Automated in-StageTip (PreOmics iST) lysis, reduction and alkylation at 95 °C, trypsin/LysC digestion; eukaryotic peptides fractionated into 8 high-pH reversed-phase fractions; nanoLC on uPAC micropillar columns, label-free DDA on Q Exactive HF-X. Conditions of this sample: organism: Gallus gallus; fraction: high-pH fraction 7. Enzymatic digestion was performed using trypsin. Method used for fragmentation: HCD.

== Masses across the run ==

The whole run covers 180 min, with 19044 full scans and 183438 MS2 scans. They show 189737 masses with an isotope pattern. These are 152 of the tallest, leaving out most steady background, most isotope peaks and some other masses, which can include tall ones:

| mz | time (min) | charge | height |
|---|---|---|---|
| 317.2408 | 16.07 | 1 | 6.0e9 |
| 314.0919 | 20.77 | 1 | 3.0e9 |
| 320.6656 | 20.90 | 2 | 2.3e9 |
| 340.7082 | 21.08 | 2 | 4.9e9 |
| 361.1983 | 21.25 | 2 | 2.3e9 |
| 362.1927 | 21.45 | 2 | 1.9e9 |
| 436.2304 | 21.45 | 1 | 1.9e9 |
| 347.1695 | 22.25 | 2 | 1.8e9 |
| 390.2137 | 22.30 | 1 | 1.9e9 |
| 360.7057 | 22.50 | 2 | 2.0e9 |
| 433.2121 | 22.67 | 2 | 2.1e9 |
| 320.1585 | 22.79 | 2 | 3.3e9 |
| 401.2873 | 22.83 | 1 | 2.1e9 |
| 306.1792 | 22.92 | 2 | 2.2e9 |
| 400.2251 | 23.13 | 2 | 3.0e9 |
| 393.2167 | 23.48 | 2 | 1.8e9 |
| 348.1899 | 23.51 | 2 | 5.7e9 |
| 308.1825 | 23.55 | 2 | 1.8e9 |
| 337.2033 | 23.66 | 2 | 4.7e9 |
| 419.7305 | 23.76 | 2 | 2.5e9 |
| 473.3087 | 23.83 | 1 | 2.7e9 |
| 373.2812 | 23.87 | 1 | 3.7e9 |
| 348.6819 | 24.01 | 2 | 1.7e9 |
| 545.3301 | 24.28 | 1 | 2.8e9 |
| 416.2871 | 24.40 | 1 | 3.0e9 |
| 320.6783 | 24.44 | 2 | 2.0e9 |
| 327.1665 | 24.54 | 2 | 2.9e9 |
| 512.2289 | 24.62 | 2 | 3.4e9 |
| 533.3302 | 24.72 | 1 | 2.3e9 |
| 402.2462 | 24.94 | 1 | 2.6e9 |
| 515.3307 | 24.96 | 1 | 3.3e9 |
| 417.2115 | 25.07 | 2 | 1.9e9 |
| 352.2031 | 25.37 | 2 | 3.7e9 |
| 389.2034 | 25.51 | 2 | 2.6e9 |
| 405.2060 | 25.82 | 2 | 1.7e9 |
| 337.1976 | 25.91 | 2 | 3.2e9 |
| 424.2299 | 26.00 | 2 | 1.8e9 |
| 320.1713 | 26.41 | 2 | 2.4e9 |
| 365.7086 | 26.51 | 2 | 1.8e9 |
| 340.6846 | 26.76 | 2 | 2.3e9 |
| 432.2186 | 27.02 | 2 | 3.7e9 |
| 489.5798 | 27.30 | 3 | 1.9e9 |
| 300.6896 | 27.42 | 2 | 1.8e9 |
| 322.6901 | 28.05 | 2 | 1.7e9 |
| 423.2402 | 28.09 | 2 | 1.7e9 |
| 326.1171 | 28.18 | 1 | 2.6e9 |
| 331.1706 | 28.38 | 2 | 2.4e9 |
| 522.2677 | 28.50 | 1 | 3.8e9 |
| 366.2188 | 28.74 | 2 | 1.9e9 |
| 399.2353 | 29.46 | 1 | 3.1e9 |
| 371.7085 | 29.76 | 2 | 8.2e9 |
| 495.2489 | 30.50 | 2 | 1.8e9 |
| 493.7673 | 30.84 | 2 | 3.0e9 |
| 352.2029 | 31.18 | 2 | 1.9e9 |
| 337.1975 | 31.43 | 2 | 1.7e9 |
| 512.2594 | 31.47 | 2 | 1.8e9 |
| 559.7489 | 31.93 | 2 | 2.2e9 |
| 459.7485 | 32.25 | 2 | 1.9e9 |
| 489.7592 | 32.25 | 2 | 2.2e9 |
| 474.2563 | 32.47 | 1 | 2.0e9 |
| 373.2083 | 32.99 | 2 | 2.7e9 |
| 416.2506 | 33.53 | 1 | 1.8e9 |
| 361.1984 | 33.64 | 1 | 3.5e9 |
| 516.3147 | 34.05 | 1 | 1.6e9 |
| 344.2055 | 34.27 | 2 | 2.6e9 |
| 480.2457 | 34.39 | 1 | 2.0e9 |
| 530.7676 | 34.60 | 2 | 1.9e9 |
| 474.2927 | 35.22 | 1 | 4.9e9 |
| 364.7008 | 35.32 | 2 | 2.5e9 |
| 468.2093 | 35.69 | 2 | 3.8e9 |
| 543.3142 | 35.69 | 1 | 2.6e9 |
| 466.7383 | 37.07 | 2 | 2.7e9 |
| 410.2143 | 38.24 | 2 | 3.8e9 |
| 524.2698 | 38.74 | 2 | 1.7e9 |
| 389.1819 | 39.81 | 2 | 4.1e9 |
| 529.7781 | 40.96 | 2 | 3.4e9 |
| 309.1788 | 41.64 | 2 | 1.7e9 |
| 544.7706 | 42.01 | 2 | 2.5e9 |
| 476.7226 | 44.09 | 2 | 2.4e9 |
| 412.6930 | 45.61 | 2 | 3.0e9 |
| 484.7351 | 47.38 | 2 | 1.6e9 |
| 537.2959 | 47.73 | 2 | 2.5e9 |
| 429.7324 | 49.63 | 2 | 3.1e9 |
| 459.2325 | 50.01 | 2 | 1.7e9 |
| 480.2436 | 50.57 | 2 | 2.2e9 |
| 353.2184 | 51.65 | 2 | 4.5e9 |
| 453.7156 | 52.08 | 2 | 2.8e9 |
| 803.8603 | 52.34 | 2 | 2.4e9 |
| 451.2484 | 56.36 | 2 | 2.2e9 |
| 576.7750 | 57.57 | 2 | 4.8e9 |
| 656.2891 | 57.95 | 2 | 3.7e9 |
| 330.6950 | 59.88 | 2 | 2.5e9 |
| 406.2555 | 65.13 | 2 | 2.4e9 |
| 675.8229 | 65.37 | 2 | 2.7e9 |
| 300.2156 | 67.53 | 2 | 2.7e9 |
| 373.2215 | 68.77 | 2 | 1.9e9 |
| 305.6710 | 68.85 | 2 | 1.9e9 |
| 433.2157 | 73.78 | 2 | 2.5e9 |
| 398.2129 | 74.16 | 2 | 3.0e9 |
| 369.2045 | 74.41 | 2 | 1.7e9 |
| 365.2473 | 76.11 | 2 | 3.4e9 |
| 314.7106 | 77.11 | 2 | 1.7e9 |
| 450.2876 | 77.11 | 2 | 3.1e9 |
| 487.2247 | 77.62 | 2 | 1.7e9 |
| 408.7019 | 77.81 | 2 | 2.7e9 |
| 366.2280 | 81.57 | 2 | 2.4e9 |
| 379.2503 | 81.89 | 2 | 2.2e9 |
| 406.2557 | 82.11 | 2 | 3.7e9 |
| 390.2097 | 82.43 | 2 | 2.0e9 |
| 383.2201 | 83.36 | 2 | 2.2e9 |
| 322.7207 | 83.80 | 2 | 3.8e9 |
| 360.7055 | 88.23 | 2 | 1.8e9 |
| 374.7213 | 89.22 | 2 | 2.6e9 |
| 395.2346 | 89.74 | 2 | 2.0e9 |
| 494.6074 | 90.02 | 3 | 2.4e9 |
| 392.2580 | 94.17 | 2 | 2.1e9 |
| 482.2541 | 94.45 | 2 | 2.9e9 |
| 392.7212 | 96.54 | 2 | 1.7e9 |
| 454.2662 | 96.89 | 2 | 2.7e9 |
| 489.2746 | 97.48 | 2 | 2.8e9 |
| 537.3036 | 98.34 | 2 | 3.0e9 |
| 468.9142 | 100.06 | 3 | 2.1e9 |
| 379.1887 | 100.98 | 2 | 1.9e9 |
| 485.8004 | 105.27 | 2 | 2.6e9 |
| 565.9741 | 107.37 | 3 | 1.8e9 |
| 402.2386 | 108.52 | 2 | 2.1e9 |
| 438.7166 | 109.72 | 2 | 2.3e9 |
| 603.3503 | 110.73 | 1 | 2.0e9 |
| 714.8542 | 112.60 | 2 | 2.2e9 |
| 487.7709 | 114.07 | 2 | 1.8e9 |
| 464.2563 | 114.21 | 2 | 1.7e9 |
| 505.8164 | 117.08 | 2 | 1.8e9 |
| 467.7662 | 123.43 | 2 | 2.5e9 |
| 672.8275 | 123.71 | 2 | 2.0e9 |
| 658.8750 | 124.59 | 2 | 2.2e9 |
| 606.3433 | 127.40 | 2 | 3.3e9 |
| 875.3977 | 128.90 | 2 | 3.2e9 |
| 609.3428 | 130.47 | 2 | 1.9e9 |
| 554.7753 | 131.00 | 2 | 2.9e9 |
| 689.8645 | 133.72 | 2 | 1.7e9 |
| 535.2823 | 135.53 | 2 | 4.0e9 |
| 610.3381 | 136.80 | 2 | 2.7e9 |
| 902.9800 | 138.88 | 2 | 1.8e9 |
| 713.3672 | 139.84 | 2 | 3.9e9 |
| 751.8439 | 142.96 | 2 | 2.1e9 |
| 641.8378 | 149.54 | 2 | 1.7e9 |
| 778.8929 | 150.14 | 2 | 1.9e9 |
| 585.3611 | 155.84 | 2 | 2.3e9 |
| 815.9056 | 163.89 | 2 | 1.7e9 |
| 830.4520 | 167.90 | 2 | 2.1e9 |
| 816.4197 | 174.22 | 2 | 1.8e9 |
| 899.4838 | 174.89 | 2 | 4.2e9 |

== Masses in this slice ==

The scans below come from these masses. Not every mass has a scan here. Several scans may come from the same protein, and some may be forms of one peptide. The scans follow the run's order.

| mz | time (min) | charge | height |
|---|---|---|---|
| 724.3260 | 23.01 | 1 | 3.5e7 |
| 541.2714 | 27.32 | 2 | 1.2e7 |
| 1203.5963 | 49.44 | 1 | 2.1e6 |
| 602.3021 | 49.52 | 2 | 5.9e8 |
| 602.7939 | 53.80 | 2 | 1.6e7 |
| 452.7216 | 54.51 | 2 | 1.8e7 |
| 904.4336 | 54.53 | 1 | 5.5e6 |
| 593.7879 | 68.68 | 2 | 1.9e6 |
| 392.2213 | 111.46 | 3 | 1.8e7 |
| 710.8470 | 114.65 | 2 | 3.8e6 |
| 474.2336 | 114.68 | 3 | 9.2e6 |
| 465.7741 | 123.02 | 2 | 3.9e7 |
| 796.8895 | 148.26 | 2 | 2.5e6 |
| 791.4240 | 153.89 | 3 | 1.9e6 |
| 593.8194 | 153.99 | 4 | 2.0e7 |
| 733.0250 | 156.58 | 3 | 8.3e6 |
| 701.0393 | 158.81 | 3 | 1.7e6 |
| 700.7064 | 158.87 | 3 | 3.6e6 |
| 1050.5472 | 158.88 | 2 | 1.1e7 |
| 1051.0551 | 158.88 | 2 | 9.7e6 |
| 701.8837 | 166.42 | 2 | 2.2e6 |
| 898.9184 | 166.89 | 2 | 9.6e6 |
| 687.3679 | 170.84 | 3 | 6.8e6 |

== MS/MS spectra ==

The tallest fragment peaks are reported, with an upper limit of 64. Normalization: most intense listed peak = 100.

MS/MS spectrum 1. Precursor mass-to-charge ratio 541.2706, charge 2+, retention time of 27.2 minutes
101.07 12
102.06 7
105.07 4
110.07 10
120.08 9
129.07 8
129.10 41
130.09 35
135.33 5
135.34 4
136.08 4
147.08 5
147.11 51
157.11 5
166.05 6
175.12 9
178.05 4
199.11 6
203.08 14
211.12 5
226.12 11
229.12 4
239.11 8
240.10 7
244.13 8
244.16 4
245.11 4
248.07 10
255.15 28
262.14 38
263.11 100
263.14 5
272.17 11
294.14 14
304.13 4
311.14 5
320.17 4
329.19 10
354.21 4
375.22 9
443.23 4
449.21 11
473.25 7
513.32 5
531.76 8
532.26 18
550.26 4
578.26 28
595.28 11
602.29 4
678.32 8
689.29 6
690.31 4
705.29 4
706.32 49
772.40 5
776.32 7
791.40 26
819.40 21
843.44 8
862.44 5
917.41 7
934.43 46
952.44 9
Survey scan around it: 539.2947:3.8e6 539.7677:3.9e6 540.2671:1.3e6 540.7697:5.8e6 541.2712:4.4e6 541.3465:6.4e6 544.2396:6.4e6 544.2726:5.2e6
Candidate: RYEEQLDK with an M+1 precursor (almost certain)
Fragment matches:
101.07 12 imm(Q)
102.06 7 imm(E)
105.07 4 n/a
110.07 10 n/a
120.08 9 n/a
129.07 8 n/a
129.10 41 y1-H2O
130.09 35 y1-NH3
135.33 5 n/a
135.34 4 n/a
136.08 4 imm(Y)
147.08 5 n/a
147.11 51 y1
157.11 5 n/a
166.05 6 n/a
175.12 9 n/a
178.05 4 n/a
199.11 6 n/a
203.08 14 n/a
211.12 5 n/a
226.12 11 n/a
229.12 4 internal LD
239.11 8 n/a
240.10 7 n/a
244.13 8 y2-H2O
244.16 4 n/a
245.11 4 y2-NH3
248.07 10 n/a
255.15 28 n/a
262.14 38 y2
263.11 100 n/a
263.14 5 n/a
272.17 11 n/a
294.14 14 n/a
304.13 4 n/a
311.14 5 n/a
320.17 4 b2
329.19 10 n/a
354.21 4 n/a
375.22 9 y3
443.23 4 n/a
449.21 11 b3
473.25 7 n/a
513.32 5 n/a
531.76 8 parent-H2O^2
532.26 18 parent-NH3^2
550.26 4 a4
578.26 28 b4
595.28 11 n/a
602.29 4 n/a
678.32 8 a5
689.29 6 b5-NH3
690.31 4 n/a
705.29 4 n/a
706.32 49 b5
772.40 5 n/a
776.32 7 n/a
791.40 26 a6
819.40 21 b6
843.44 8 n/a
862.44 5 n/a
917.41 7 b7-NH3
934.43 46 b7
952.44 9 n/a

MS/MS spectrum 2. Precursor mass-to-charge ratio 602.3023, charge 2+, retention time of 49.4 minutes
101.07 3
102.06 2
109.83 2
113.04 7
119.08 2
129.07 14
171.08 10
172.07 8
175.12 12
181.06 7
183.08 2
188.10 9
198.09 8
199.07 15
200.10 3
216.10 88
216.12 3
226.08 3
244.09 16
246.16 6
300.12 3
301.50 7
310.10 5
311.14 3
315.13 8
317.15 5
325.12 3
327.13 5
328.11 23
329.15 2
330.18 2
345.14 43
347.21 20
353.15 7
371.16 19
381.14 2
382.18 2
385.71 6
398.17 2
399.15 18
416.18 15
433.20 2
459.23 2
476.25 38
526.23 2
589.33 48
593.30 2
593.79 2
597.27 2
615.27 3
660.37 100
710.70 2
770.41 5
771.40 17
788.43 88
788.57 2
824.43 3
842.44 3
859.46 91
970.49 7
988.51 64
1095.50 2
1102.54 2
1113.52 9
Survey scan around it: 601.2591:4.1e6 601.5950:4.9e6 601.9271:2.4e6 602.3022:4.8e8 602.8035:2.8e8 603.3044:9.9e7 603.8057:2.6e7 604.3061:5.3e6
Candidate: TNEAQAIETAR (almost certain)
Fragment matches:
101.07 3 imm(Q)
102.06 2 imm(E)
109.83 2 n/a
113.04 7 n/a
119.08 2 n/a
129.07 14 n/a
171.08 10 n/a
172.07 8 n/a
175.12 12 y1
181.06 7 n/a
183.08 2 n/a
188.10 9 a2
198.09 8 b2-H2O
199.07 15 b2-NH3
200.10 3 internal AQ
216.10 88 b2
216.12 3 n/a
226.08 3 internal NE-H2O
244.09 16 internal NE
246.16 6 y2
300.12 3 n/a
301.50 7 n/a
310.10 5 n/a
311.14 3 internal EAQ-H2O
315.13 8 internal NEA
317.15 5 a3
325.12 3 n/a
327.13 5 b3-H2O
328.11 23 b3-NH3
329.15 2 internal EAQ
330.18 2 y3-NH3
345.14 43 b3
347.21 20 y3
353.15 7 n/a
371.16 19 n/a
381.14 2 n/a
382.18 2 n/a
385.71 6 y7-H2O^2
398.17 2 b4-H2O
399.15 18 b4-NH3
416.18 15 b4
433.20 2 n/a
459.23 2 y4-NH3
476.25 38 y4
526.23 2 n/a
589.33 48 y5
593.30 2 parent-H2O^2
593.79 2 parent-NH3^2
597.27 2 b6-H2O
615.27 3 b6
660.37 100 y6
710.70 2 n/a
770.41 5 y7-H2O
771.40 17 y7-NH3
788.43 88 y7
788.57 2 n/a
824.43 3 n/a
842.44 3 y8-NH3
859.46 91 y8
970.49 7 y9-H2O
988.51 64 y9
1095.50 2 n/a
1102.54 2 n/a
1113.52 9 n/a

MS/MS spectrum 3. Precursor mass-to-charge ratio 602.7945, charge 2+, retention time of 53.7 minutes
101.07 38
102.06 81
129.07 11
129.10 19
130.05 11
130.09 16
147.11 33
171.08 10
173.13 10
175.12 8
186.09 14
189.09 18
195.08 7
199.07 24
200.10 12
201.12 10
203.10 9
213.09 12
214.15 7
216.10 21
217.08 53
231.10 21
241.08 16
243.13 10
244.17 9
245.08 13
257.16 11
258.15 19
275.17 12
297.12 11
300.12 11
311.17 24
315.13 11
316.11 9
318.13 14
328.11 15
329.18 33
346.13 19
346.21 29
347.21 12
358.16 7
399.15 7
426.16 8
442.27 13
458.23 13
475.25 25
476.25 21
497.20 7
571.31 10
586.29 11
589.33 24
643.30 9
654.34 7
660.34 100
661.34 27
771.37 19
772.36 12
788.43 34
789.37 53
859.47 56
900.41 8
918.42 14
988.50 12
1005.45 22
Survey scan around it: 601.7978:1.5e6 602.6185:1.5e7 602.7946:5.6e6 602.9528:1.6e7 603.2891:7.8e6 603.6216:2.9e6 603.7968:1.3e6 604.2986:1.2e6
Relative to scan 2, this peptide measures about 0.98 Da heavier. Recurring here: that scan's y1, y3, y4, y5, y7, y8 and y9. Shifted by that mass: scan 2's b2 to 217.08, b3 to 346.13.
Candidate: TN[+0.9840]EAQAIETAR (almost certain)
Fragment matches:
101.07 38 imm(Q)
102.06 81 imm(E)
129.07 11 n/a
129.10 19 n/a
130.05 11 n/a
130.09 16 n/a
147.11 33 n/a
171.08 10 n/a
173.13 10 n/a
175.12 8 y1
186.09 14 n/a
189.09 18 a2
195.08 7 n/a
199.07 24 b2-H2O
200.10 12 n/a
201.12 10 n/a
203.10 9 n/a
213.09 12 n/a
214.15 7 n/a
216.10 21 n/a
217.08 53 b2
231.10 21 n/a
241.08 16 n/a
243.13 10 n/a
244.17 9 n/a
245.08 13 n/a
257.16 11 n/a
258.15 19 n/a
275.17 12 n/a
297.12 11 n/a
300.12 11 n/a
311.17 24 n/a
315.13 11 n/a
316.11 9 internal N[+0.9840]EA
318.13 14 a3
328.11 15 b3-H2O
329.18 33 n/a
346.13 19 b3
346.21 29 n/a
347.21 12 y3
358.16 7 n/a
399.15 7 b4-H2O
426.16 8 n/a
442.27 13 n/a
458.23 13 n/a
475.25 25 n/a
476.25 21 y4
497.20 7 n/a
571.31 10 n/a
586.29 11 n/a
589.33 24 y5
643.30 9 n/a
654.34 7 n/a
660.34 100 n/a
661.34 27 n/a
771.37 19 n/a
772.36 12 n/a
788.43 34 y7
789.37 53 n/a
859.47 56 y8
900.41 8 n/a
918.42 14 n/a
988.50 12 y9
1005.45 22 n/a

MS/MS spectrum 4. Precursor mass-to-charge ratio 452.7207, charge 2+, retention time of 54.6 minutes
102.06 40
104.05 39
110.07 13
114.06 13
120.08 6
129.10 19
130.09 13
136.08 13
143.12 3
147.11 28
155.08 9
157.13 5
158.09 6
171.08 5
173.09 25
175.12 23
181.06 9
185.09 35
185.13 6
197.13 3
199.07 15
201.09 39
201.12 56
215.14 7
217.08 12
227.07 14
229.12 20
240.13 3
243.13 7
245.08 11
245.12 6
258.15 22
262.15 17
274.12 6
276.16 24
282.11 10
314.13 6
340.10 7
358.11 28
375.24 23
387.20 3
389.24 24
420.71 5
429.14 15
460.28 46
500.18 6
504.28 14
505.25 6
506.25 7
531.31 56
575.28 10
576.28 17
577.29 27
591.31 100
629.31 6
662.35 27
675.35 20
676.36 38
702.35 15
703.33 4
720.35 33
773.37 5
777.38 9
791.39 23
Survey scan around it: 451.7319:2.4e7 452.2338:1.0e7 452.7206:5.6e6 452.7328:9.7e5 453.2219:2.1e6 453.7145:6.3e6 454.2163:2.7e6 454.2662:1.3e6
Candidate: [+42.0106]-AAESELSR (almost certain)
Fragment matches:
102.06 40 imm(E)
104.05 39 n/a
110.07 13 n/a
114.06 13 b1
120.08 6 n/a
129.10 19 n/a
130.09 13 n/a
136.08 13 n/a
143.12 3 n/a
147.11 28 n/a
155.08 9 n/a
157.13 5 n/a
158.09 6 y1-NH3
171.08 5 n/a
173.09 25 n/a
175.12 23 y1
181.06 9 n/a
185.09 35 b2
185.13 6 n/a
197.13 3 n/a
199.07 15 n/a
201.09 39 n/a
201.12 56 n/a
215.14 7 n/a
217.08 12 n/a
227.07 14 n/a
229.12 20 n/a
240.13 3 n/a
243.13 7 n/a
245.08 11 n/a
245.12 6 y2-NH3
258.15 22 n/a
262.15 17 y2
274.12 6 n/a
276.16 24 n/a
282.11 10 n/a
314.13 6 b3
340.10 7 n/a
358.11 28 n/a
375.24 23 y3
387.20 3 y7-H2O^2
389.24 24 n/a
420.71 5 n/a
429.14 15 n/a
460.28 46 n/a
500.18 6 n/a
504.28 14 y4
505.25 6 n/a
506.25 7 n/a
531.31 56 n/a
575.28 10 n/a
576.28 17 n/a
577.29 27 n/a
591.31 100 y5
629.31 6 n/a
662.35 27 n/a
675.35 20 n/a
676.36 38 n/a
702.35 15 y6-H2O
703.33 4 y6-NH3
720.35 33 y6
773.37 5 y7-H2O
777.38 9 n/a
791.39 23 y7

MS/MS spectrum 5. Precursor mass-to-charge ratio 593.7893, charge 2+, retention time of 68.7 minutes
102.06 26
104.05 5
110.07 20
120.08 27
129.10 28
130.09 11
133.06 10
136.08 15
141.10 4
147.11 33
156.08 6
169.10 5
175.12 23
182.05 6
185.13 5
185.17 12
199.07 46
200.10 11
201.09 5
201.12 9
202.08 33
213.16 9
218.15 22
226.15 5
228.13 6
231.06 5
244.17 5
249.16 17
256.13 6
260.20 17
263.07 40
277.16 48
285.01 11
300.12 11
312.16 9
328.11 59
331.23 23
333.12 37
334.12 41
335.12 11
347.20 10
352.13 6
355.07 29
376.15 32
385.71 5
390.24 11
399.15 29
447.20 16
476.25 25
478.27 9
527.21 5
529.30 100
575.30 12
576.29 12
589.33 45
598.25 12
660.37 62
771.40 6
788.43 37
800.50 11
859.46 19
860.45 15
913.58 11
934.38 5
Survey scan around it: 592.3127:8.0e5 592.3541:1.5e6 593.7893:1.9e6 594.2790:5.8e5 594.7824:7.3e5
Relative to scan 2, the neutral mass is about 17.03 Da lighter. Recurring here: that scan's y1, y3, y4, y5, y6, y7 and y8. Moved by the same mass: that scan's b2 to 199.07, b3 to 328.11, b4 to 399.15, b6 to 598.25.
Candidate: TN[-17.0265]EAQAIETAR (more likely than not)
Fragment matches:
102.06 26 imm(E)
104.05 5 n/a
110.07 20 n/a
120.08 27 n/a
129.10 28 n/a
130.09 11 n/a
133.06 10 n/a
136.08 15 n/a
141.10 4 n/a
147.11 33 n/a
156.08 6 n/a
169.10 5 n/a
175.12 23 y1
182.05 6 b2-NH3
185.13 5 n/a
185.17 12 n/a
199.07 46 b2
200.10 11 n/a
201.09 5 n/a
201.12 9 n/a
202.08 33 n/a
213.16 9 n/a
218.15 22 n/a
226.15 5 n/a
228.13 6 n/a
231.06 5 n/a
244.17 5 n/a
249.16 17 n/a
256.13 6 n/a
260.20 17 n/a
263.07 40 n/a
277.16 48 n/a
285.01 11 n/a
300.12 11 a3
312.16 9 n/a
328.11 59 b3
331.23 23 n/a
333.12 37 n/a
334.12 41 n/a
335.12 11 n/a
347.20 10 y3
352.13 6 n/a
355.07 29 n/a
376.15 32 n/a
385.71 5 y7-H2O^2
390.24 11 n/a
399.15 29 b4
447.20 16 n/a
476.25 25 y4
478.27 9 n/a
527.21 5 b5
529.30 100 n/a
575.30 12 n/a
576.29 12 n/a
589.33 45 y5
598.25 12 b6
660.37 62 y6
771.40 6 y7-NH3
788.43 37 y7
800.50 11 n/a
859.46 19 y8
860.45 15 n/a
913.58 11 n/a
934.38 5 n/a

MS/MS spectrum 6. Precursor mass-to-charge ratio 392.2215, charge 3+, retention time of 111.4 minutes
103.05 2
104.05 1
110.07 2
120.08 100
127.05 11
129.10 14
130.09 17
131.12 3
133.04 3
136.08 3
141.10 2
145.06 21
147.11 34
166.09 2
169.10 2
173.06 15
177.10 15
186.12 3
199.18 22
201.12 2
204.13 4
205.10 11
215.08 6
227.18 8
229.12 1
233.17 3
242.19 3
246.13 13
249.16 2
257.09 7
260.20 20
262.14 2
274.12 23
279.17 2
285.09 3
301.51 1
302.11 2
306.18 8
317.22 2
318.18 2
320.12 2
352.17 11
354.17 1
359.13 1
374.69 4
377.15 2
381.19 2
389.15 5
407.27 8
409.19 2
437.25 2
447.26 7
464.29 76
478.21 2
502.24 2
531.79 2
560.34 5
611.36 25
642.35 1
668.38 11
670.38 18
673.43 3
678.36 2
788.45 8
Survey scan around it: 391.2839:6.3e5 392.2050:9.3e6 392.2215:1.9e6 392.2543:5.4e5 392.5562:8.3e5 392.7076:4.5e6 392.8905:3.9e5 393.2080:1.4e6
Candidate: IC[+57.0215]LDILK[+57.0215]DK (more likely than not)
Fragment matches:
103.05 2 n/a
104.05 1 n/a
110.07 2 n/a
120.08 100 n/a
127.05 11 n/a
129.10 14 y1-H2O
130.09 17 y1-NH3
131.12 3 n/a
133.04 3 imm(C(cam))
136.08 3 n/a
141.10 2 n/a
145.06 21 n/a
147.11 34 y1
166.09 2 n/a
169.10 2 n/a
173.06 15 n/a
177.10 15 n/a
186.12 3 n/a
199.18 22 n/a
201.12 2 n/a
204.13 4 n/a
205.10 11 n/a
215.08 6 n/a
227.18 8 n/a
229.12 1 n/a
233.17 3 n/a
242.19 3 n/a
246.13 13 a2
249.16 2 n/a
257.09 7 n/a
260.20 20 n/a
262.14 2 y2
274.12 23 b2
279.17 2 n/a
285.09 3 n/a
301.51 1 n/a
302.11 2 n/a
306.18 8 n/a
317.22 2 n/a
318.18 2 n/a
320.12 2 n/a
352.17 11 n/a
354.17 1 n/a
359.13 1 n/a
374.69 4 n/a
377.15 2 n/a
381.19 2 n/a
389.15 5 n/a
407.27 8 n/a
409.19 2 n/a
437.25 2 n/a
447.26 7 y3
464.29 76 n/a
478.21 2 n/a
502.24 2 b4
531.79 2 n/a
560.34 5 y4
611.36 25 n/a
642.35 1 n/a
668.38 11 n/a
670.38 18 n/a
673.43 3 y5
678.36 2 n/a
788.45 8 y6

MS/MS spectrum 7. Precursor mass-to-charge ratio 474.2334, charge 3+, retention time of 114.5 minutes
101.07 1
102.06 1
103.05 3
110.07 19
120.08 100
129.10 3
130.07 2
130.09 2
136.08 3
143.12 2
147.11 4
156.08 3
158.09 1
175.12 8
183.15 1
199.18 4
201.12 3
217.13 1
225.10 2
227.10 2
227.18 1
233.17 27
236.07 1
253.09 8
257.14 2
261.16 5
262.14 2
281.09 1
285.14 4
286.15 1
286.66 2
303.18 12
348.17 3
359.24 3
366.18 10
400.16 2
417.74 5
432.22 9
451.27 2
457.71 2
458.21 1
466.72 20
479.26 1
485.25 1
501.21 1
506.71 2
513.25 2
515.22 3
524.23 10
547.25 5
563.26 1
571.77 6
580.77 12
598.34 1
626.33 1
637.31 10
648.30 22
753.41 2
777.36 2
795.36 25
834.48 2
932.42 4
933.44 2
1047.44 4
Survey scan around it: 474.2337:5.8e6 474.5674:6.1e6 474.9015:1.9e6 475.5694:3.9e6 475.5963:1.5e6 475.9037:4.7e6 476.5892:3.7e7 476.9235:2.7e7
Candidate: FLLDHFTDEQR (almost certain)
Fragment matches:
101.07 1 imm(Q)
102.06 1 imm(E)
103.05 3 n/a
110.07 19 imm(H)
120.08 100 imm(F)
129.10 3 n/a
130.07 2 n/a
130.09 2 n/a
136.08 3 n/a
143.12 2 n/a
147.11 4 n/a
156.08 3 n/a
158.09 1 y1-NH3
175.12 8 y1
183.15 1 n/a
199.18 4 internal LL-CO
201.12 3 n/a
217.13 1 n/a
225.10 2 internal DH-CO
227.10 2 n/a
227.18 1 internal LL
233.17 27 a2
236.07 1 n/a
253.09 8 internal DH
257.14 2 internal HF-CO
261.16 5 b2
262.14 2 n/a
281.09 1 n/a
285.14 4 internal HF
286.15 1 y2-NH3
286.66 2 n/a
303.18 12 y2
348.17 3 n/a
359.24 3 n/a
366.18 10 internal LDH
400.16 2 internal DHF
417.74 5 n/a
432.22 9 y3
451.27 2 n/a
457.71 2 y7-H2O^2
458.21 1 n/a
466.72 20 y7^2
479.26 1 internal LLDH
485.25 1 n/a
501.21 1 internal DHFT
506.71 2 n/a
513.25 2 internal LDHF
515.22 3 y8-H2O^2
524.23 10 y8^2
547.25 5 y4
563.26 1 n/a
571.77 6 y9-H2O^2
580.77 12 y9^2
598.34 1 a5
626.33 1 b5
637.31 10 y10^2
648.30 22 y5
753.41 2 n/a
777.36 2 y6-H2O
795.36 25 y6
834.48 2 n/a
932.42 4 y7
933.44 2 n/a
1047.44 4 y8

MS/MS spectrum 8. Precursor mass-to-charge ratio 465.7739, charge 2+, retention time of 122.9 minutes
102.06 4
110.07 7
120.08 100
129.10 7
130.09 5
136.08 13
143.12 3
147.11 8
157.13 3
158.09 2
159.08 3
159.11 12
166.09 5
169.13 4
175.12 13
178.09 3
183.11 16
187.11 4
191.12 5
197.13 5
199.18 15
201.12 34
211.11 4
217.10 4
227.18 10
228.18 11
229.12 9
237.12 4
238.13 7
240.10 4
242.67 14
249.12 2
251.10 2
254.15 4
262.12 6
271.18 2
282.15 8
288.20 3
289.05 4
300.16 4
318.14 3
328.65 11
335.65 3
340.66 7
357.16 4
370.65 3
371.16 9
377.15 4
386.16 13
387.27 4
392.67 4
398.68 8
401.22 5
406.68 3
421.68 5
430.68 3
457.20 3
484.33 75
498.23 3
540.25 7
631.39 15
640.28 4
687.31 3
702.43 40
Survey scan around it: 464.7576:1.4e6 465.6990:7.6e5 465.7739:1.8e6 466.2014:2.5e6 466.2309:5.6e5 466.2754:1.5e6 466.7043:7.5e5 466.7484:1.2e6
Candidate: EVAFPVLR (highly likely)
Fragment matches:
102.06 4 a1
110.07 7 n/a
120.08 100 imm(F)
129.10 7 n/a
130.09 5 n/a
136.08 13 n/a
143.12 3 n/a
147.11 8 n/a
157.13 3 n/a
158.09 2 y1-NH3
159.08 3 n/a
159.11 12 n/a
166.09 5 n/a
169.13 4 internal PV-CO
175.12 13 y1
178.09 3 n/a
183.11 16 n/a
187.11 4 n/a
191.12 5 n/a
197.13 5 internal PV
199.18 15 n/a
201.12 34 a2
211.11 4 b2-H2O
217.10 4 n/a
227.18 10 n/a
228.18 11 n/a
229.12 9 b2
237.12 4 n/a
238.13 7 n/a
240.10 4 n/a
242.67 14 y4^2
249.12 2 n/a
251.10 2 n/a
254.15 4 n/a
262.12 6 n/a
271.18 2 y2-NH3
282.15 8 b3-H2O
288.20 3 y2
289.05 4 n/a
300.16 4 b3
318.14 3 n/a
328.65 11 n/a
335.65 3 n/a
340.66 7 n/a
357.16 4 n/a
370.65 3 n/a
371.16 9 n/a
377.15 4 n/a
386.16 13 n/a
387.27 4 y3
392.67 4 n/a
398.68 8 n/a
401.22 5 n/a
406.68 3 n/a
421.68 5 n/a
430.68 3 n/a
457.20 3 n/a
484.33 75 y4
498.23 3 n/a
540.25 7 n/a
631.39 15 y5
640.28 4 n/a
687.31 3 n/a
702.43 40 y6

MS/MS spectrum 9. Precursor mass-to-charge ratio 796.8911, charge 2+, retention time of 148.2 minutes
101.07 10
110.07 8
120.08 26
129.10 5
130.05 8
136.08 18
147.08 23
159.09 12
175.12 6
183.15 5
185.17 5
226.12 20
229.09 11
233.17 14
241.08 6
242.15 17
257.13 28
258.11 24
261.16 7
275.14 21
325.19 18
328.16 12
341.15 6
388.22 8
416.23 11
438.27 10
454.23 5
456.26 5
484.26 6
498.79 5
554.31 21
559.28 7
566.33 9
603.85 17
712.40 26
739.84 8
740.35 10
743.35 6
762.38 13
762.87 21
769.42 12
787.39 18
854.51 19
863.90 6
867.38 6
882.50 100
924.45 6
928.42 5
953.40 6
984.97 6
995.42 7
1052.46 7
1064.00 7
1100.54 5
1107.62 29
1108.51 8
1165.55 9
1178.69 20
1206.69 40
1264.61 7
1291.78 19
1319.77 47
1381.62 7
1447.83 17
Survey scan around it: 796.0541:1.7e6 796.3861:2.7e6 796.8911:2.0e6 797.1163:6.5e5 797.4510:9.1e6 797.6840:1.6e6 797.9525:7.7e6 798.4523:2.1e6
Candidate: NNVVIVMC[+57.0215]DLC[+57.0215]VR with an M+1 precursor (more likely than not)
Fragment matches:
101.07 10 n/a
110.07 8 n/a
120.08 26 n/a
129.10 5 n/a
130.05 8 n/a
136.08 18 n/a
147.08 23 n/a
159.09 12 n/a
175.12 6 y1
183.15 5 n/a
185.17 5 n/a
226.12 20 n/a
229.09 11 b2
233.17 14 n/a
241.08 6 n/a
242.15 17 n/a
257.13 28 n/a
258.11 24 n/a
261.16 7 n/a
275.14 21 n/a
325.19 18 n/a
328.16 12 b3
341.15 6 n/a
388.22 8 n/a
416.23 11 n/a
438.27 10 n/a
454.23 5 n/a
456.26 5 n/a
484.26 6 n/a
498.79 5 n/a
554.31 21 n/a
559.28 7 n/a
566.33 9 n/a
603.85 17 n/a
712.40 26 n/a
739.84 8 n/a
740.35 10 n/a
743.35 6 n/a
762.38 13 n/a
762.87 21 n/a
769.42 12 n/a
787.39 18 parent-H2O^2
854.51 19 n/a
863.90 6 n/a
867.38 6 n/a
882.50 100 n/a
924.45 6 n/a
928.42 5 n/a
953.40 6 y7
984.97 6 n/a
995.42 7 n/a
1052.46 7 y8
1064.00 7 n/a
1100.54 5 n/a
1107.62 29 n/a
1108.51 8 n/a
1165.55 9 y9
1178.69 20 n/a
1206.69 40 n/a
1264.61 7 y10
1291.78 19 n/a
1319.77 47 n/a
1381.62 7 n/a
1447.83 17 n/a

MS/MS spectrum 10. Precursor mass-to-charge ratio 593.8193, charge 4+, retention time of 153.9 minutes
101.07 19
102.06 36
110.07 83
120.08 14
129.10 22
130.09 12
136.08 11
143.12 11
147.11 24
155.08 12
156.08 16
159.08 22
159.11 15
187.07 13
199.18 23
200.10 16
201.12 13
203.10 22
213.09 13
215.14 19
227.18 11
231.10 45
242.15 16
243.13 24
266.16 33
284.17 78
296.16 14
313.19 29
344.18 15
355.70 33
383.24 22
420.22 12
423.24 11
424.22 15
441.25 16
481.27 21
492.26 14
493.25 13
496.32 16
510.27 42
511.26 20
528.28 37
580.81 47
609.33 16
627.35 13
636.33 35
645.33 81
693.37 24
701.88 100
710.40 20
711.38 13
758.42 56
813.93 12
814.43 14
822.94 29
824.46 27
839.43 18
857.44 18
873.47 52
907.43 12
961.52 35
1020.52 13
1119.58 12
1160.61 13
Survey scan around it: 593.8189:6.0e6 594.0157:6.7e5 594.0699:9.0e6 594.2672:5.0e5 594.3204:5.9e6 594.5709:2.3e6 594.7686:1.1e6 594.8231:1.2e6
Candidate: QALQSVTELLEAQHNDVLVHK (almost certain)
Fragment matches:
101.07 19 a1
102.06 36 imm(E)
110.07 83 imm(H)
120.08 14 n/a
129.10 22 y1-H2O
130.09 12 y1-NH3
136.08 11 n/a
143.12 11 n/a
147.11 24 y1
155.08 12 n/a
156.08 16 n/a
159.08 22 n/a
159.11 15 n/a
187.07 13 n/a
199.18 23 internal LL-CO
200.10 16 b2
201.12 13 internal VT
203.10 22 internal TE-CO
213.09 13 internal TE-H2O
215.14 19 internal EL-CO
227.18 11 internal LL
231.10 45 internal TE
242.15 16 internal LQ
243.13 24 internal EL
266.16 33 y2-H2O
284.17 78 y2
296.16 14 b3-NH3
313.19 29 b3
344.18 15 internal TEL
355.70 33 n/a
383.24 22 y3
420.22 12 n/a
423.24 11 b4-H2O
424.22 15 b4-NH3
441.25 16 b4
481.27 21 y8^2
492.26 14 n/a
493.25 13 n/a
496.32 16 y4
510.27 42 b5-H2O
511.26 20 n/a
528.28 37 b5
580.81 47 y10^2
609.33 16 b6-H2O
627.35 13 b6
636.33 35 y11-H2O^2
645.33 81 y11^2
693.37 24 y12-NH3^2
701.88 100 y12^2
710.40 20 n/a
711.38 13 b7-NH3
758.42 56 y13^2
813.93 12 y14-H2O^2
814.43 14 y14-NH3^2
822.94 29 y14^2
824.46 27 y7
839.43 18 b8-H2O
857.44 18 b8
873.47 52 y15^2
907.43 12 n/a
961.52 35 y8
1020.52 13 n/a
1119.58 12 n/a
1160.61 13 n/a

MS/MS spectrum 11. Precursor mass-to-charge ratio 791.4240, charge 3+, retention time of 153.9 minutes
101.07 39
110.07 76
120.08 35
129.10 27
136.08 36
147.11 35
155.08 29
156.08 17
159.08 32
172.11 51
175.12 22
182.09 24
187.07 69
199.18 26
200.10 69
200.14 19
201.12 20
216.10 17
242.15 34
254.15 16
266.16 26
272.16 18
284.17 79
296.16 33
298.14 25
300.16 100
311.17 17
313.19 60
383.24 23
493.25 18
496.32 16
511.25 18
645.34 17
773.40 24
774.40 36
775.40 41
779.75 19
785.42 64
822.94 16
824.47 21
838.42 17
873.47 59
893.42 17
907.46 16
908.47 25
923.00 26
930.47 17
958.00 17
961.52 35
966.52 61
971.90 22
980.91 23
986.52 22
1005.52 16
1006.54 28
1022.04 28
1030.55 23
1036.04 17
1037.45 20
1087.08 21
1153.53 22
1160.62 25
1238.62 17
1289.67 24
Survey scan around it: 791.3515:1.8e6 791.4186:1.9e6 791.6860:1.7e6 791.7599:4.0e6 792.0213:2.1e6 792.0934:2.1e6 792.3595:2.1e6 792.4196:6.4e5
Same neutral mass as scan 10, at another charge and at about the same time. The peaks in common include scan 10's y2, y3, y4, y7, y8, y11^2, y14^2 and y15^2.
Candidate: QALQSVTELLEAQHNDVLVHK (almost certain)
Fragment matches:
101.07 39 a1
110.07 76 imm(H)
120.08 35 n/a
129.10 27 y1-H2O
136.08 36 n/a
147.11 35 y1
155.08 29 n/a
156.08 17 n/a
159.08 32 n/a
172.11 51 a2
175.12 22 n/a
182.09 24 b2-H2O
187.07 69 n/a
199.18 26 n/a
200.10 69 b2
200.14 19 n/a
201.12 20 internal VT
216.10 17 internal QS
242.15 34 internal LQ
254.15 16 n/a
266.16 26 y2-H2O
272.16 18 n/a
284.17 79 y2
296.16 33 b3-NH3
298.14 25 n/a
300.16 100 n/a
311.17 17 n/a
313.19 60 b3
383.24 23 y3
493.25 18 n/a
496.32 16 y4
511.25 18 b5-NH3
645.34 17 y11^2
773.40 24 n/a
774.40 36 n/a
775.40 41 n/a
779.75 19 n/a
785.42 64 parent-H2O^3
822.94 16 y14^2
824.47 21 y7
838.42 17 n/a
873.47 59 y15^2
893.42 17 n/a
907.46 16 n/a
908.47 25 n/a
923.00 26 y16^2
930.47 17 b17-NH3^2
958.00 17 y17-NH3^2
961.52 35 y8
966.52 61 y17^2
971.90 22 n/a
980.91 23 n/a
986.52 22 b18-H2O^2
1005.52 16 n/a
1006.54 28 n/a
1022.04 28 y18-NH3^2
1030.55 23 y18^2
1036.04 17 b19-H2O^2
1037.45 20 n/a
1087.08 21 y19^2
1153.53 22 n/a
1160.62 25 y10
1238.62 17 n/a
1289.67 24 y11

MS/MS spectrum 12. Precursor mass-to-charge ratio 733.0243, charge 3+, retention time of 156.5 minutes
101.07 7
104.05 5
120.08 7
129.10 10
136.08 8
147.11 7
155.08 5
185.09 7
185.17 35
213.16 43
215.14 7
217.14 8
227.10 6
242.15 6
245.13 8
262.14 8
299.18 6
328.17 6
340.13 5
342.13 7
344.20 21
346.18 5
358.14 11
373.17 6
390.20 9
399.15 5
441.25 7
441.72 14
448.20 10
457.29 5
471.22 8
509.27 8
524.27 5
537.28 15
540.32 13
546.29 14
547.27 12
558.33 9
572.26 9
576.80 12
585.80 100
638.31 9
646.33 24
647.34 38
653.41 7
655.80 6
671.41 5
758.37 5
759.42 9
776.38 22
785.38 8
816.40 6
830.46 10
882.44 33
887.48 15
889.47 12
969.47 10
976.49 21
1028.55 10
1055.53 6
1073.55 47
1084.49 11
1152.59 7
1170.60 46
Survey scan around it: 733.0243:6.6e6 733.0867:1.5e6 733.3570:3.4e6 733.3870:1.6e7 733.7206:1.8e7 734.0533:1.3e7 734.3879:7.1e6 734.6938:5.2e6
Candidate: YFHVVIAGPQ[+0.9840]DSPFEGGTFK (highly likely)
Fragment matches:
101.07 7 n/a
104.05 5 n/a
120.08 7 imm(F)
129.10 10 y1-H2O
136.08 8 imm(Y)
147.11 7 y1
155.08 5 n/a
185.09 7 n/a
185.17 35 n/a
213.16 43 n/a
215.14 7 n/a
217.14 8 n/a
227.10 6 n/a
242.15 6 internal IAG
245.13 8 n/a
262.14 8 n/a
299.18 6 n/a
328.17 6 n/a
340.13 5 n/a
342.13 7 internal PQ[+0.9840]D
344.20 21 n/a
346.18 5 n/a
358.14 11 n/a
373.17 6 n/a
390.20 9 n/a
399.15 5 internal GPQ[+0.9840]D
441.25 7 n/a
441.72 14 y8^2
448.20 10 b3
457.29 5 n/a
471.22 8 n/a
509.27 8 y5
524.27 5 n/a
537.28 15 n/a
540.32 13 n/a
546.29 14 n/a
547.27 12 b4
558.33 9 n/a
572.26 9 n/a
576.80 12 n/a
585.80 100 n/a
638.31 9 y6
646.33 24 b5
647.34 38 n/a
653.41 7 n/a
655.80 6 y12^2
671.41 5 n/a
758.37 5 n/a
759.42 9 b6
776.38 22 n/a
785.38 8 y7
816.40 6 n/a
830.46 10 b7
882.44 33 y8
887.48 15 b8
889.47 12 n/a
969.47 10 y9
976.49 21 n/a
1028.55 10 n/a
1055.53 6 n/a
1073.55 47 n/a
1084.49 11 y10
1152.59 7 n/a
1170.60 46 n/a

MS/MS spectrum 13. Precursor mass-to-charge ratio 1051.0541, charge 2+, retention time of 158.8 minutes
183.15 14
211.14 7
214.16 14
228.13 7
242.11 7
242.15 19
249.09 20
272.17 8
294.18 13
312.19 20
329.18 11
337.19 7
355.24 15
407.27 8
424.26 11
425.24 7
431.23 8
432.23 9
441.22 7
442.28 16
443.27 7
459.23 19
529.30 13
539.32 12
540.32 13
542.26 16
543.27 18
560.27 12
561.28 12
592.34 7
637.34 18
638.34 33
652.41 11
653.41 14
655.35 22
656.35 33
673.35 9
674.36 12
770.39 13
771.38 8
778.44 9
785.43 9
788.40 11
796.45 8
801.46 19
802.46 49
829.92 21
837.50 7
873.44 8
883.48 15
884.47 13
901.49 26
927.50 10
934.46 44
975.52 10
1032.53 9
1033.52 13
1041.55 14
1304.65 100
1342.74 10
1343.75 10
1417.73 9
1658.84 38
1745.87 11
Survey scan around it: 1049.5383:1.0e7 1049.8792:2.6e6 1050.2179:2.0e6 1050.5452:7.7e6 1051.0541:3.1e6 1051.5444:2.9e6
Candidate: QLLSPGSLPSSVPSEFTTPR with an M+1 precursor (highly likely)
Fragment matches:
183.15 14 n/a
211.14 7 n/a
214.16 14 a2
228.13 7 n/a
242.11 7 internal SPG
242.15 19 b2
249.09 20 n/a
272.17 8 y2
294.18 13 n/a
312.19 20 n/a
329.18 11 n/a
337.19 7 n/a
355.24 15 b3
407.27 8 n/a
424.26 11 b4-H2O
425.24 7 b4-NH3
431.23 8 n/a
432.23 9 n/a
441.22 7 n/a
442.28 16 n/a
443.27 7 n/a
459.23 19 n/a
529.30 13 n/a
539.32 12 b5
540.32 13 b5 isotope
542.26 16 n/a
543.27 18 n/a
560.27 12 n/a
561.28 12 n/a
592.34 7 n/a
637.34 18 n/a
638.34 33 n/a
652.41 11 n/a
653.41 14 n/a
655.35 22 n/a
656.35 33 n/a
673.35 9 n/a
674.36 12 n/a
770.39 13 n/a
771.38 8 n/a
778.44 9 b8-H2O
785.43 9 n/a
788.40 11 n/a
796.45 8 b8
801.46 19 n/a
802.46 49 n/a
829.92 21 y16^2
837.50 7 n/a
873.44 8 y17^2
883.48 15 n/a
884.47 13 n/a
901.49 26 n/a
927.50 10 n/a
934.46 44 y8
975.52 10 n/a
1032.53 9 n/a
1033.52 13 y9
1041.55 14 parent-H2O^2
1304.65 100 y12
1342.74 10 n/a
1343.75 10 n/a
1417.73 9 y13
1658.84 38 y16
1745.87 11 y17

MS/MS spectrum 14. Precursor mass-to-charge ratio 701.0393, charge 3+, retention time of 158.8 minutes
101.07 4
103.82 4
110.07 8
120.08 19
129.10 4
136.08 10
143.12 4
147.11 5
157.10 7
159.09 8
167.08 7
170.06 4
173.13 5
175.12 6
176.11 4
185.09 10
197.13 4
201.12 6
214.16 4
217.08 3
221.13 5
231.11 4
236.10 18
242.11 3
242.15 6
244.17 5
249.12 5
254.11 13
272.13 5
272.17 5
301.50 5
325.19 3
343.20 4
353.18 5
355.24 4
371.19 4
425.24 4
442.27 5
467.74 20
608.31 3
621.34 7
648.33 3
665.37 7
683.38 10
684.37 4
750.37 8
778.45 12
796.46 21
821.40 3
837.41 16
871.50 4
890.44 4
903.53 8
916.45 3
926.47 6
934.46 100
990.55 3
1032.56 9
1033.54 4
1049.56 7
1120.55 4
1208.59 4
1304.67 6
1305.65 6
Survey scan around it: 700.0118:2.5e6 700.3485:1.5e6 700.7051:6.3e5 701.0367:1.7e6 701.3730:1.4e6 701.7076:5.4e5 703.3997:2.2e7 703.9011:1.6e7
Candidate: QLLSPGSLPSSVPSEFTTPR with an M+1 precursor (almost certain)
Fragment matches:
101.07 4 a1
103.82 4 n/a
110.07 8 n/a
120.08 19 imm(F)
129.10 4 n/a
136.08 10 n/a
143.12 4 n/a
147.11 5 n/a
157.10 7 internal SP-CO
159.09 8 n/a
167.08 7 internal SP-H2O
170.06 4 n/a
173.13 5 internal LS-CO
175.12 6 y1
176.11 4 n/a
185.09 10 internal SP
197.13 4 internal VP
201.12 6 internal LS
214.16 4 a2
217.08 3 internal SE
221.13 5 internal FT-CO
231.11 4 internal FT-H2O
236.10 18 n/a
242.11 3 internal SPG
242.15 6 b2
244.17 5 n/a
249.12 5 internal FT
254.11 13 internal PSS-H2O
272.13 5 internal PSS
272.17 5 y2
301.50 5 n/a
325.19 3 n/a
343.20 4 n/a
353.18 5 n/a
355.24 4 b3
371.19 4 internal PSSV
425.24 4 b4-NH3
442.27 5 b4
467.74 20 y8^2
608.31 3 n/a
621.34 7 y5
648.33 3 n/a
665.37 7 b7-H2O
683.38 10 b7
684.37 4 n/a
750.37 8 y6
778.45 12 b8-H2O
796.46 21 b8
821.40 3 y16-NH3^2
837.41 16 y7
871.50 4 n/a
890.44 4 n/a
903.53 8 n/a
916.45 3 y8-H2O
926.47 6 n/a
934.46 100 y8
990.55 3 n/a
1032.56 9 n/a
1033.54 4 y9
1049.56 7 b11-H2O
1120.55 4 y10
1208.59 4 n/a
1304.67 6 y12
1305.65 6 n/a

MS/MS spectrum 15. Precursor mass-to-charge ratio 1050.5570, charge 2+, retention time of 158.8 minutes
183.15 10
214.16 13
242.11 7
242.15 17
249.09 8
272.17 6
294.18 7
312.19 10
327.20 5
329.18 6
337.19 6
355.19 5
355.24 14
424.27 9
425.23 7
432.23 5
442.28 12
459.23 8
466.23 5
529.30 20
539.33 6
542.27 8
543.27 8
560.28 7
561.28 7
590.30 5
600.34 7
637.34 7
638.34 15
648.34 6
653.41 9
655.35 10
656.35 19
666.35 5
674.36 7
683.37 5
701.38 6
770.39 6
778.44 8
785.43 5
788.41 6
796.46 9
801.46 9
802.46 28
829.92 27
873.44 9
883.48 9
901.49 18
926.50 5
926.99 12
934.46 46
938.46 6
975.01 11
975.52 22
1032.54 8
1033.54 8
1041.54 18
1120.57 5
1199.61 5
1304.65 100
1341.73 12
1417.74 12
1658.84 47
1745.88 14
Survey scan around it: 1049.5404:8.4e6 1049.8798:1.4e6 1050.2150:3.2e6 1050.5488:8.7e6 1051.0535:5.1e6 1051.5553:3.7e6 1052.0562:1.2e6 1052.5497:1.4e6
Candidate: QLLSPGSLPSSVPSEFTTPR (almost certain)
Fragment matches:
183.15 10 n/a
214.16 13 a2
242.11 7 internal SPG
242.15 17 b2
249.09 8 n/a
272.17 6 y2
294.18 7 n/a
312.19 10 n/a
327.20 5 n/a
329.18 6 n/a
337.19 6 n/a
355.19 5 n/a
355.24 14 b3
424.27 9 n/a
425.23 7 n/a
432.23 5 n/a
442.28 12 n/a
459.23 8 n/a
466.23 5 n/a
529.30 20 n/a
539.33 6 n/a
542.27 8 n/a
543.27 8 n/a
560.28 7 n/a
561.28 7 n/a
590.30 5 n/a
600.34 7 n/a
637.34 7 n/a
638.34 15 n/a
648.34 6 n/a
653.41 9 n/a
655.35 10 n/a
656.35 19 n/a
666.35 5 b7-NH3
674.36 7 n/a
683.37 5 b7
701.38 6 n/a
770.39 6 n/a
778.44 8 b8-H2O
785.43 5 n/a
788.41 6 n/a
796.46 9 b8
801.46 9 n/a
802.46 28 n/a
829.92 27 y16^2
873.44 9 y17^2
883.48 9 n/a
901.49 18 n/a
926.50 5 n/a
926.99 12 n/a
934.46 46 y8
938.46 6 n/a
975.01 11 n/a
975.52 22 n/a
1032.54 8 n/a
1033.54 8 y9
1041.54 18 parent-H2O^2
1120.57 5 y10
1199.61 5 n/a
1304.65 100 y12
1341.73 12 n/a
1417.74 12 y13
1658.84 47 y16
1745.88 14 y17

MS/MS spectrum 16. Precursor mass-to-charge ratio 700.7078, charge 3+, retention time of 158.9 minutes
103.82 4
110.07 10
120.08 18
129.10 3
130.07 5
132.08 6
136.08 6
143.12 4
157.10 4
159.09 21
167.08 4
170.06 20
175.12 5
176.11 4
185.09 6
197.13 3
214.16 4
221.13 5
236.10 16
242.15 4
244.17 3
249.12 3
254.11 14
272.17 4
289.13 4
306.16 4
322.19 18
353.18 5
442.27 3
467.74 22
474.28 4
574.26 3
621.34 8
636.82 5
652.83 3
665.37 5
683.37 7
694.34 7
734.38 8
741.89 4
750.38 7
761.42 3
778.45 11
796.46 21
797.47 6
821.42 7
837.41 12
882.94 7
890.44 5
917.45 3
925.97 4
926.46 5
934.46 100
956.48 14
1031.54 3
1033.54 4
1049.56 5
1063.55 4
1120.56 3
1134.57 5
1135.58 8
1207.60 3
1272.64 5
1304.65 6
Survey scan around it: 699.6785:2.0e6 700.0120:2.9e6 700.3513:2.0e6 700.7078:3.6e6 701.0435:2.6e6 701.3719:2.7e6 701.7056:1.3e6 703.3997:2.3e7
The same neutral mass as scan 15, in a different charge state and at about the same time. The peaks in common include that scan's b2, b7, b8, y2, y8, y9, y10 and y12.
Candidate: QLLSPGSLPSSVPSEFTTPR (highly likely)
Fragment matches:
103.82 4 n/a
110.07 10 n/a
120.08 18 imm(F)
129.10 3 n/a
130.07 5 n/a
132.08 6 n/a
136.08 6 n/a
143.12 4 n/a
157.10 4 internal SP-CO
159.09 21 n/a
167.08 4 internal SP-H2O
170.06 20 n/a
175.12 5 y1
176.11 4 n/a
185.09 6 internal SP
197.13 3 internal VP
214.16 4 a2
221.13 5 internal FT-CO
236.10 16 n/a
242.15 4 b2
244.17 3 n/a
249.12 3 internal FT
254.11 14 n/a
272.17 4 y2
289.13 4 n/a
306.16 4 n/a
322.19 18 n/a
353.18 5 n/a
442.27 3 b4
467.74 22 y8^2
474.28 4 n/a
574.26 3 n/a
621.34 8 y5
636.82 5 n/a
652.83 3 y12^2
665.37 5 b7-H2O
683.37 7 b7
694.34 7 n/a
734.38 8 n/a
741.89 4 n/a
750.38 7 y6
761.42 3 n/a
778.45 11 b8-H2O
796.46 21 b8
797.47 6 n/a
821.42 7 y16-NH3^2
837.41 12 y7
882.94 7 n/a
890.44 5 n/a
917.45 3 n/a
925.97 4 n/a
926.46 5 n/a
934.46 100 y8
956.48 14 n/a
1031.54 3 n/a
1033.54 4 y9
1049.56 5 b11-H2O
1063.55 4 n/a
1120.56 3 y10
1134.57 5 n/a
1135.58 8 n/a
1207.60 3 y11
1272.64 5 n/a
1304.65 6 y12

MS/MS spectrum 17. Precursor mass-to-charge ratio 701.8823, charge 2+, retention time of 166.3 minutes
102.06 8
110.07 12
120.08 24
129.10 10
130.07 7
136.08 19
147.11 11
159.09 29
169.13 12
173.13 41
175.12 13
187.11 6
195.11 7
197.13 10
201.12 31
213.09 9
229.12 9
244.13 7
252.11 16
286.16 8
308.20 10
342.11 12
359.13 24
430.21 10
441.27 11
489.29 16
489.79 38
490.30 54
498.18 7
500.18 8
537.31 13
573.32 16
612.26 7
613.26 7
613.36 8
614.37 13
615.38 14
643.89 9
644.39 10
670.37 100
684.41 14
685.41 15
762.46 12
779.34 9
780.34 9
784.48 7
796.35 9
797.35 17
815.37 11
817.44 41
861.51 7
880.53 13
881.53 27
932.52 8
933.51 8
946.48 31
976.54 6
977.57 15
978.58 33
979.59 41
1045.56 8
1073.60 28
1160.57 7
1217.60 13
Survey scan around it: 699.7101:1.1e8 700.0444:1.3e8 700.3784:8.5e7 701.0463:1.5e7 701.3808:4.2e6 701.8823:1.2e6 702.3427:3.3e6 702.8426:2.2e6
Candidate: not identified
A peptide near this m/z would explain some peaks: WGDVEFPPPFGR/2 at m/z 702.34, with 175.12 = y1; 359.13 = b3; 670.37 = y6; 817.44 = y7; 946.48 = y8; 1160.57 = y10; 1217.60 = y11

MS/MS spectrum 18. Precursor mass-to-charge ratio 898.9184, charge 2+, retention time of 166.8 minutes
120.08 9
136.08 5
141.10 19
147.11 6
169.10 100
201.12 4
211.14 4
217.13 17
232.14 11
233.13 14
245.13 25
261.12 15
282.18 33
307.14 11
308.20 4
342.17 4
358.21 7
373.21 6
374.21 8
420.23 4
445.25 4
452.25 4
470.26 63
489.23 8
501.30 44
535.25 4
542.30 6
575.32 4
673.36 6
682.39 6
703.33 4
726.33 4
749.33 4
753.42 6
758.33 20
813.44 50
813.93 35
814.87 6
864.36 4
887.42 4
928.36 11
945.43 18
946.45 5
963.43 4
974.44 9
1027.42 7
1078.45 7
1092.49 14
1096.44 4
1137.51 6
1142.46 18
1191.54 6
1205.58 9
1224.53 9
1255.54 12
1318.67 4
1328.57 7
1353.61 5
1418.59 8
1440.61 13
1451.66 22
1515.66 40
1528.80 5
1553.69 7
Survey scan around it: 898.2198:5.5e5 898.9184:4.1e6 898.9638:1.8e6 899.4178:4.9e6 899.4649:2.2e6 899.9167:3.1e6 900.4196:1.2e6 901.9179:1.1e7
Candidate: PALPYLDVDM[+15.9949]MDIC[+57.0215]K (about even) or PALPYLDVDMM[+15.9949]DIC[+57.0215]K (about even)
Fragment matches for the first candidate:
120.08 9 n/a
136.08 5 imm(Y)
141.10 19 a2
147.11 6 y1
169.10 100 b2
201.12 4 n/a
211.14 4 n/a
217.13 17 n/a
232.14 11 n/a
233.13 14 n/a
245.13 25 n/a
261.12 15 n/a
282.18 33 b3
307.14 11 y2
308.20 4 n/a
342.17 4 n/a
358.21 7 n/a
373.21 6 n/a
374.21 8 internal LPY
420.23 4 y3
445.25 4 internal ALPY
452.25 4 n/a
470.26 63 n/a
489.23 8 internal PYLD
501.30 44 n/a
535.25 4 y4
542.30 6 b5
575.32 4 n/a
673.36 6 n/a
682.39 6 n/a
703.33 4 internal PYLDVD
726.33 4 y12-CH4SO^2
749.33 4 y12-H2O^2
753.42 6 n/a
758.33 20 y12^2
813.44 50 n/a
813.93 35 n/a
814.87 6 y13^2
864.36 4 y7-CH4SO
887.42 4 n/a
928.36 11 y7
945.43 18 n/a
946.45 5 n/a
963.43 4 y8-CH4SO
974.44 9 n/a
1027.42 7 y8
1078.45 7 n/a
1092.49 14 n/a
1096.44 4 n/a
1137.51 6 n/a
1142.46 18 y9
1191.54 6 y10-CH4SO
1205.58 9 n/a
1224.53 9 n/a
1255.54 12 y10
1318.67 4 n/a
1328.57 7 n/a
1353.61 5 n/a
1418.59 8 y11
1440.61 13 n/a
1451.66 22 y12-CH4SO
1515.66 40 y12
1528.80 5 n/a
1553.69 7 n/a

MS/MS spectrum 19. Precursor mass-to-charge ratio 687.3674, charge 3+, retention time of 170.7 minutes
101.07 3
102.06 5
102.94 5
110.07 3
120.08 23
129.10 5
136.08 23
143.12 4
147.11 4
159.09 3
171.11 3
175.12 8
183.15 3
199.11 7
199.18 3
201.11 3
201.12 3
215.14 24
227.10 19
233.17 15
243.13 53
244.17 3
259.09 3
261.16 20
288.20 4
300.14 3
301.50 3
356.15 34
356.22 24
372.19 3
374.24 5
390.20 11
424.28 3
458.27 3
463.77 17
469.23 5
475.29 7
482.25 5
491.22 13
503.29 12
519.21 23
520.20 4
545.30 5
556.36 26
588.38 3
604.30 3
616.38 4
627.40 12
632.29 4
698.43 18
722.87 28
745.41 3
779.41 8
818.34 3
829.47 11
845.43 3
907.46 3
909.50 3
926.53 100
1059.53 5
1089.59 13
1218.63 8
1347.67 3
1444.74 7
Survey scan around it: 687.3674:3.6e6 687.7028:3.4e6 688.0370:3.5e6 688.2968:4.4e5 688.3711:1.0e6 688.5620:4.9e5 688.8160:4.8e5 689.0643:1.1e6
Candidate: LELFLPEEYPMAAPK[+57.0215]VR (more likely than not)
Fragment matches:
101.07 3 n/a
102.06 5 imm(E)
102.94 5 n/a
110.07 3 n/a
120.08 23 imm(F)
129.10 5 n/a
136.08 23 imm(Y)
143.12 4 n/a
147.11 4 n/a
159.09 3 n/a
171.11 3 n/a
175.12 8 y1
183.15 3 n/a
199.11 7 internal PE-CO
199.18 3 n/a
201.11 3 n/a
201.12 3 n/a
215.14 24 a2
227.10 19 internal PE
233.17 15 internal LF-CO
243.13 53 b2
244.17 3 n/a
259.09 3 internal EE
261.16 20 internal LF
288.20 4 n/a
300.14 3 internal PMA
301.50 3 n/a
356.15 34 internal PEE
356.22 24 b3
372.19 3 internal ELF-H2O
374.24 5 internal LFL
390.20 11 internal ELF
424.28 3 n/a
458.27 3 n/a
463.77 17 y8^2
469.23 5 internal LPEE
475.29 7 a4
482.25 5 n/a
491.22 13 n/a
503.29 12 b4
519.21 23 internal PEEY
520.20 4 n/a
545.30 5 y9^2
556.36 26 y4
588.38 3 a5
604.30 3 n/a
616.38 4 b5
627.40 12 y5
632.29 4 n/a
698.43 18 y6
722.87 28 y12^2
745.41 3 n/a
779.41 8 y13^2
818.34 3 n/a
829.47 11 y7
845.43 3 n/a
907.46 3 n/a
909.50 3 n/a
926.53 100 y8
1059.53 5 n/a
1089.59 13 y9
1218.63 8 y10
1347.67 3 y11
1444.74 7 y12

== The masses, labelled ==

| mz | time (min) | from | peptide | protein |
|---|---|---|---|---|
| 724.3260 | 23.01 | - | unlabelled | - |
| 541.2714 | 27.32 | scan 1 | RYEEQLDK with an M+1 precursor | NCAPD3 |
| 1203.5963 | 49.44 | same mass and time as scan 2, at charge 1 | TNEAQAIETAR | UBE2N (or a close relative) |
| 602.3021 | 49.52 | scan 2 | TNEAQAIETAR | UBE2N (or a close relative) |
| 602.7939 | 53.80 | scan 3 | TN[+0.9840]EAQAIETAR | UBE2N (or a close relative) |
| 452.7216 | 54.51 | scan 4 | [+42.0106]-AAESELSR | NCAPD3 |
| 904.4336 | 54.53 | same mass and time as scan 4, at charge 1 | [+42.0106]-AAESELSR | NCAPD3 |
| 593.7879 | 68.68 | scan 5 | TN[-17.0265]EAQAIETAR (uncertain) | UBE2N (or a close relative), if the peptide is right |
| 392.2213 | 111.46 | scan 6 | IC[+57.0215]LDILK[+57.0215]DK (uncertain) | UBE2N (or a close relative), if the peptide is right |
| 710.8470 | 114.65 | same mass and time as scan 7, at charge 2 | FLLDHFTDEQR | NCAPD3 |
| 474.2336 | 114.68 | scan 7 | FLLDHFTDEQR | NCAPD3 |
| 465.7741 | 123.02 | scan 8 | EVAFPVLR | NCAPD3 |
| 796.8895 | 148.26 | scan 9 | NNVVIVMC[+57.0215]DLC[+57.0215]VR with an M+1 precursor (uncertain) | NCAPD3, if the peptide is right |
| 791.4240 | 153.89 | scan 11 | QALQSVTELLEAQHNDVLVHK | NCAPD3 |
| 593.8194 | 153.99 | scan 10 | QALQSVTELLEAQHNDVLVHK | NCAPD3 |
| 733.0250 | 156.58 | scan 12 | YFHVVIAGPQ[+0.9840]DSPFEGGTFK | UBE2N |
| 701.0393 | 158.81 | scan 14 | QLLSPGSLPSSVPSEFTTPR with an M+1 precursor | NCAPD3 |
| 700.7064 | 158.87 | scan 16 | QLLSPGSLPSSVPSEFTTPR | NCAPD3 |
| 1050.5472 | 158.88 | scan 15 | QLLSPGSLPSSVPSEFTTPR | NCAPD3 |
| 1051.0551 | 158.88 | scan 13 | QLLSPGSLPSSVPSEFTTPR with an M+1 precursor | NCAPD3 |
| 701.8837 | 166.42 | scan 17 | unlabelled | - |
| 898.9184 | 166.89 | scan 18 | PALPYLDVDM[+15.9949]MDIC[+57.0215]K (site uncertain) | COPS3 |
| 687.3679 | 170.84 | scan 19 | LELFLPEEYPMAAPK[+57.0215]VR (uncertain) | UBE2N (or a close relative), if the peptide is right |

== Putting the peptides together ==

- Scans 1, 4, 7, 8, 10, 11, 13, 14, 15 and 16: 6 peptides of Condensin-2 complex subunit D3 (NCAPD3, A0A8V1A9M5). These scans cover residues 2-9, 359-366, 607-627, 1108-1118, 1264-1271 and 1311-1330 of its 1498 residues. Scan 9 may belong here too.
- Scans 2, 3 and 12: 2 peptides of Ubiquitin-conjugating enzyme E2 N (UBE2N, P61088, Homo sapiens). These scans cover residues 34-53 and 131-141 of its 152 residues. 1 of the peptides could also come from a close relative. Scans 5, 6 and 19 may belong here too.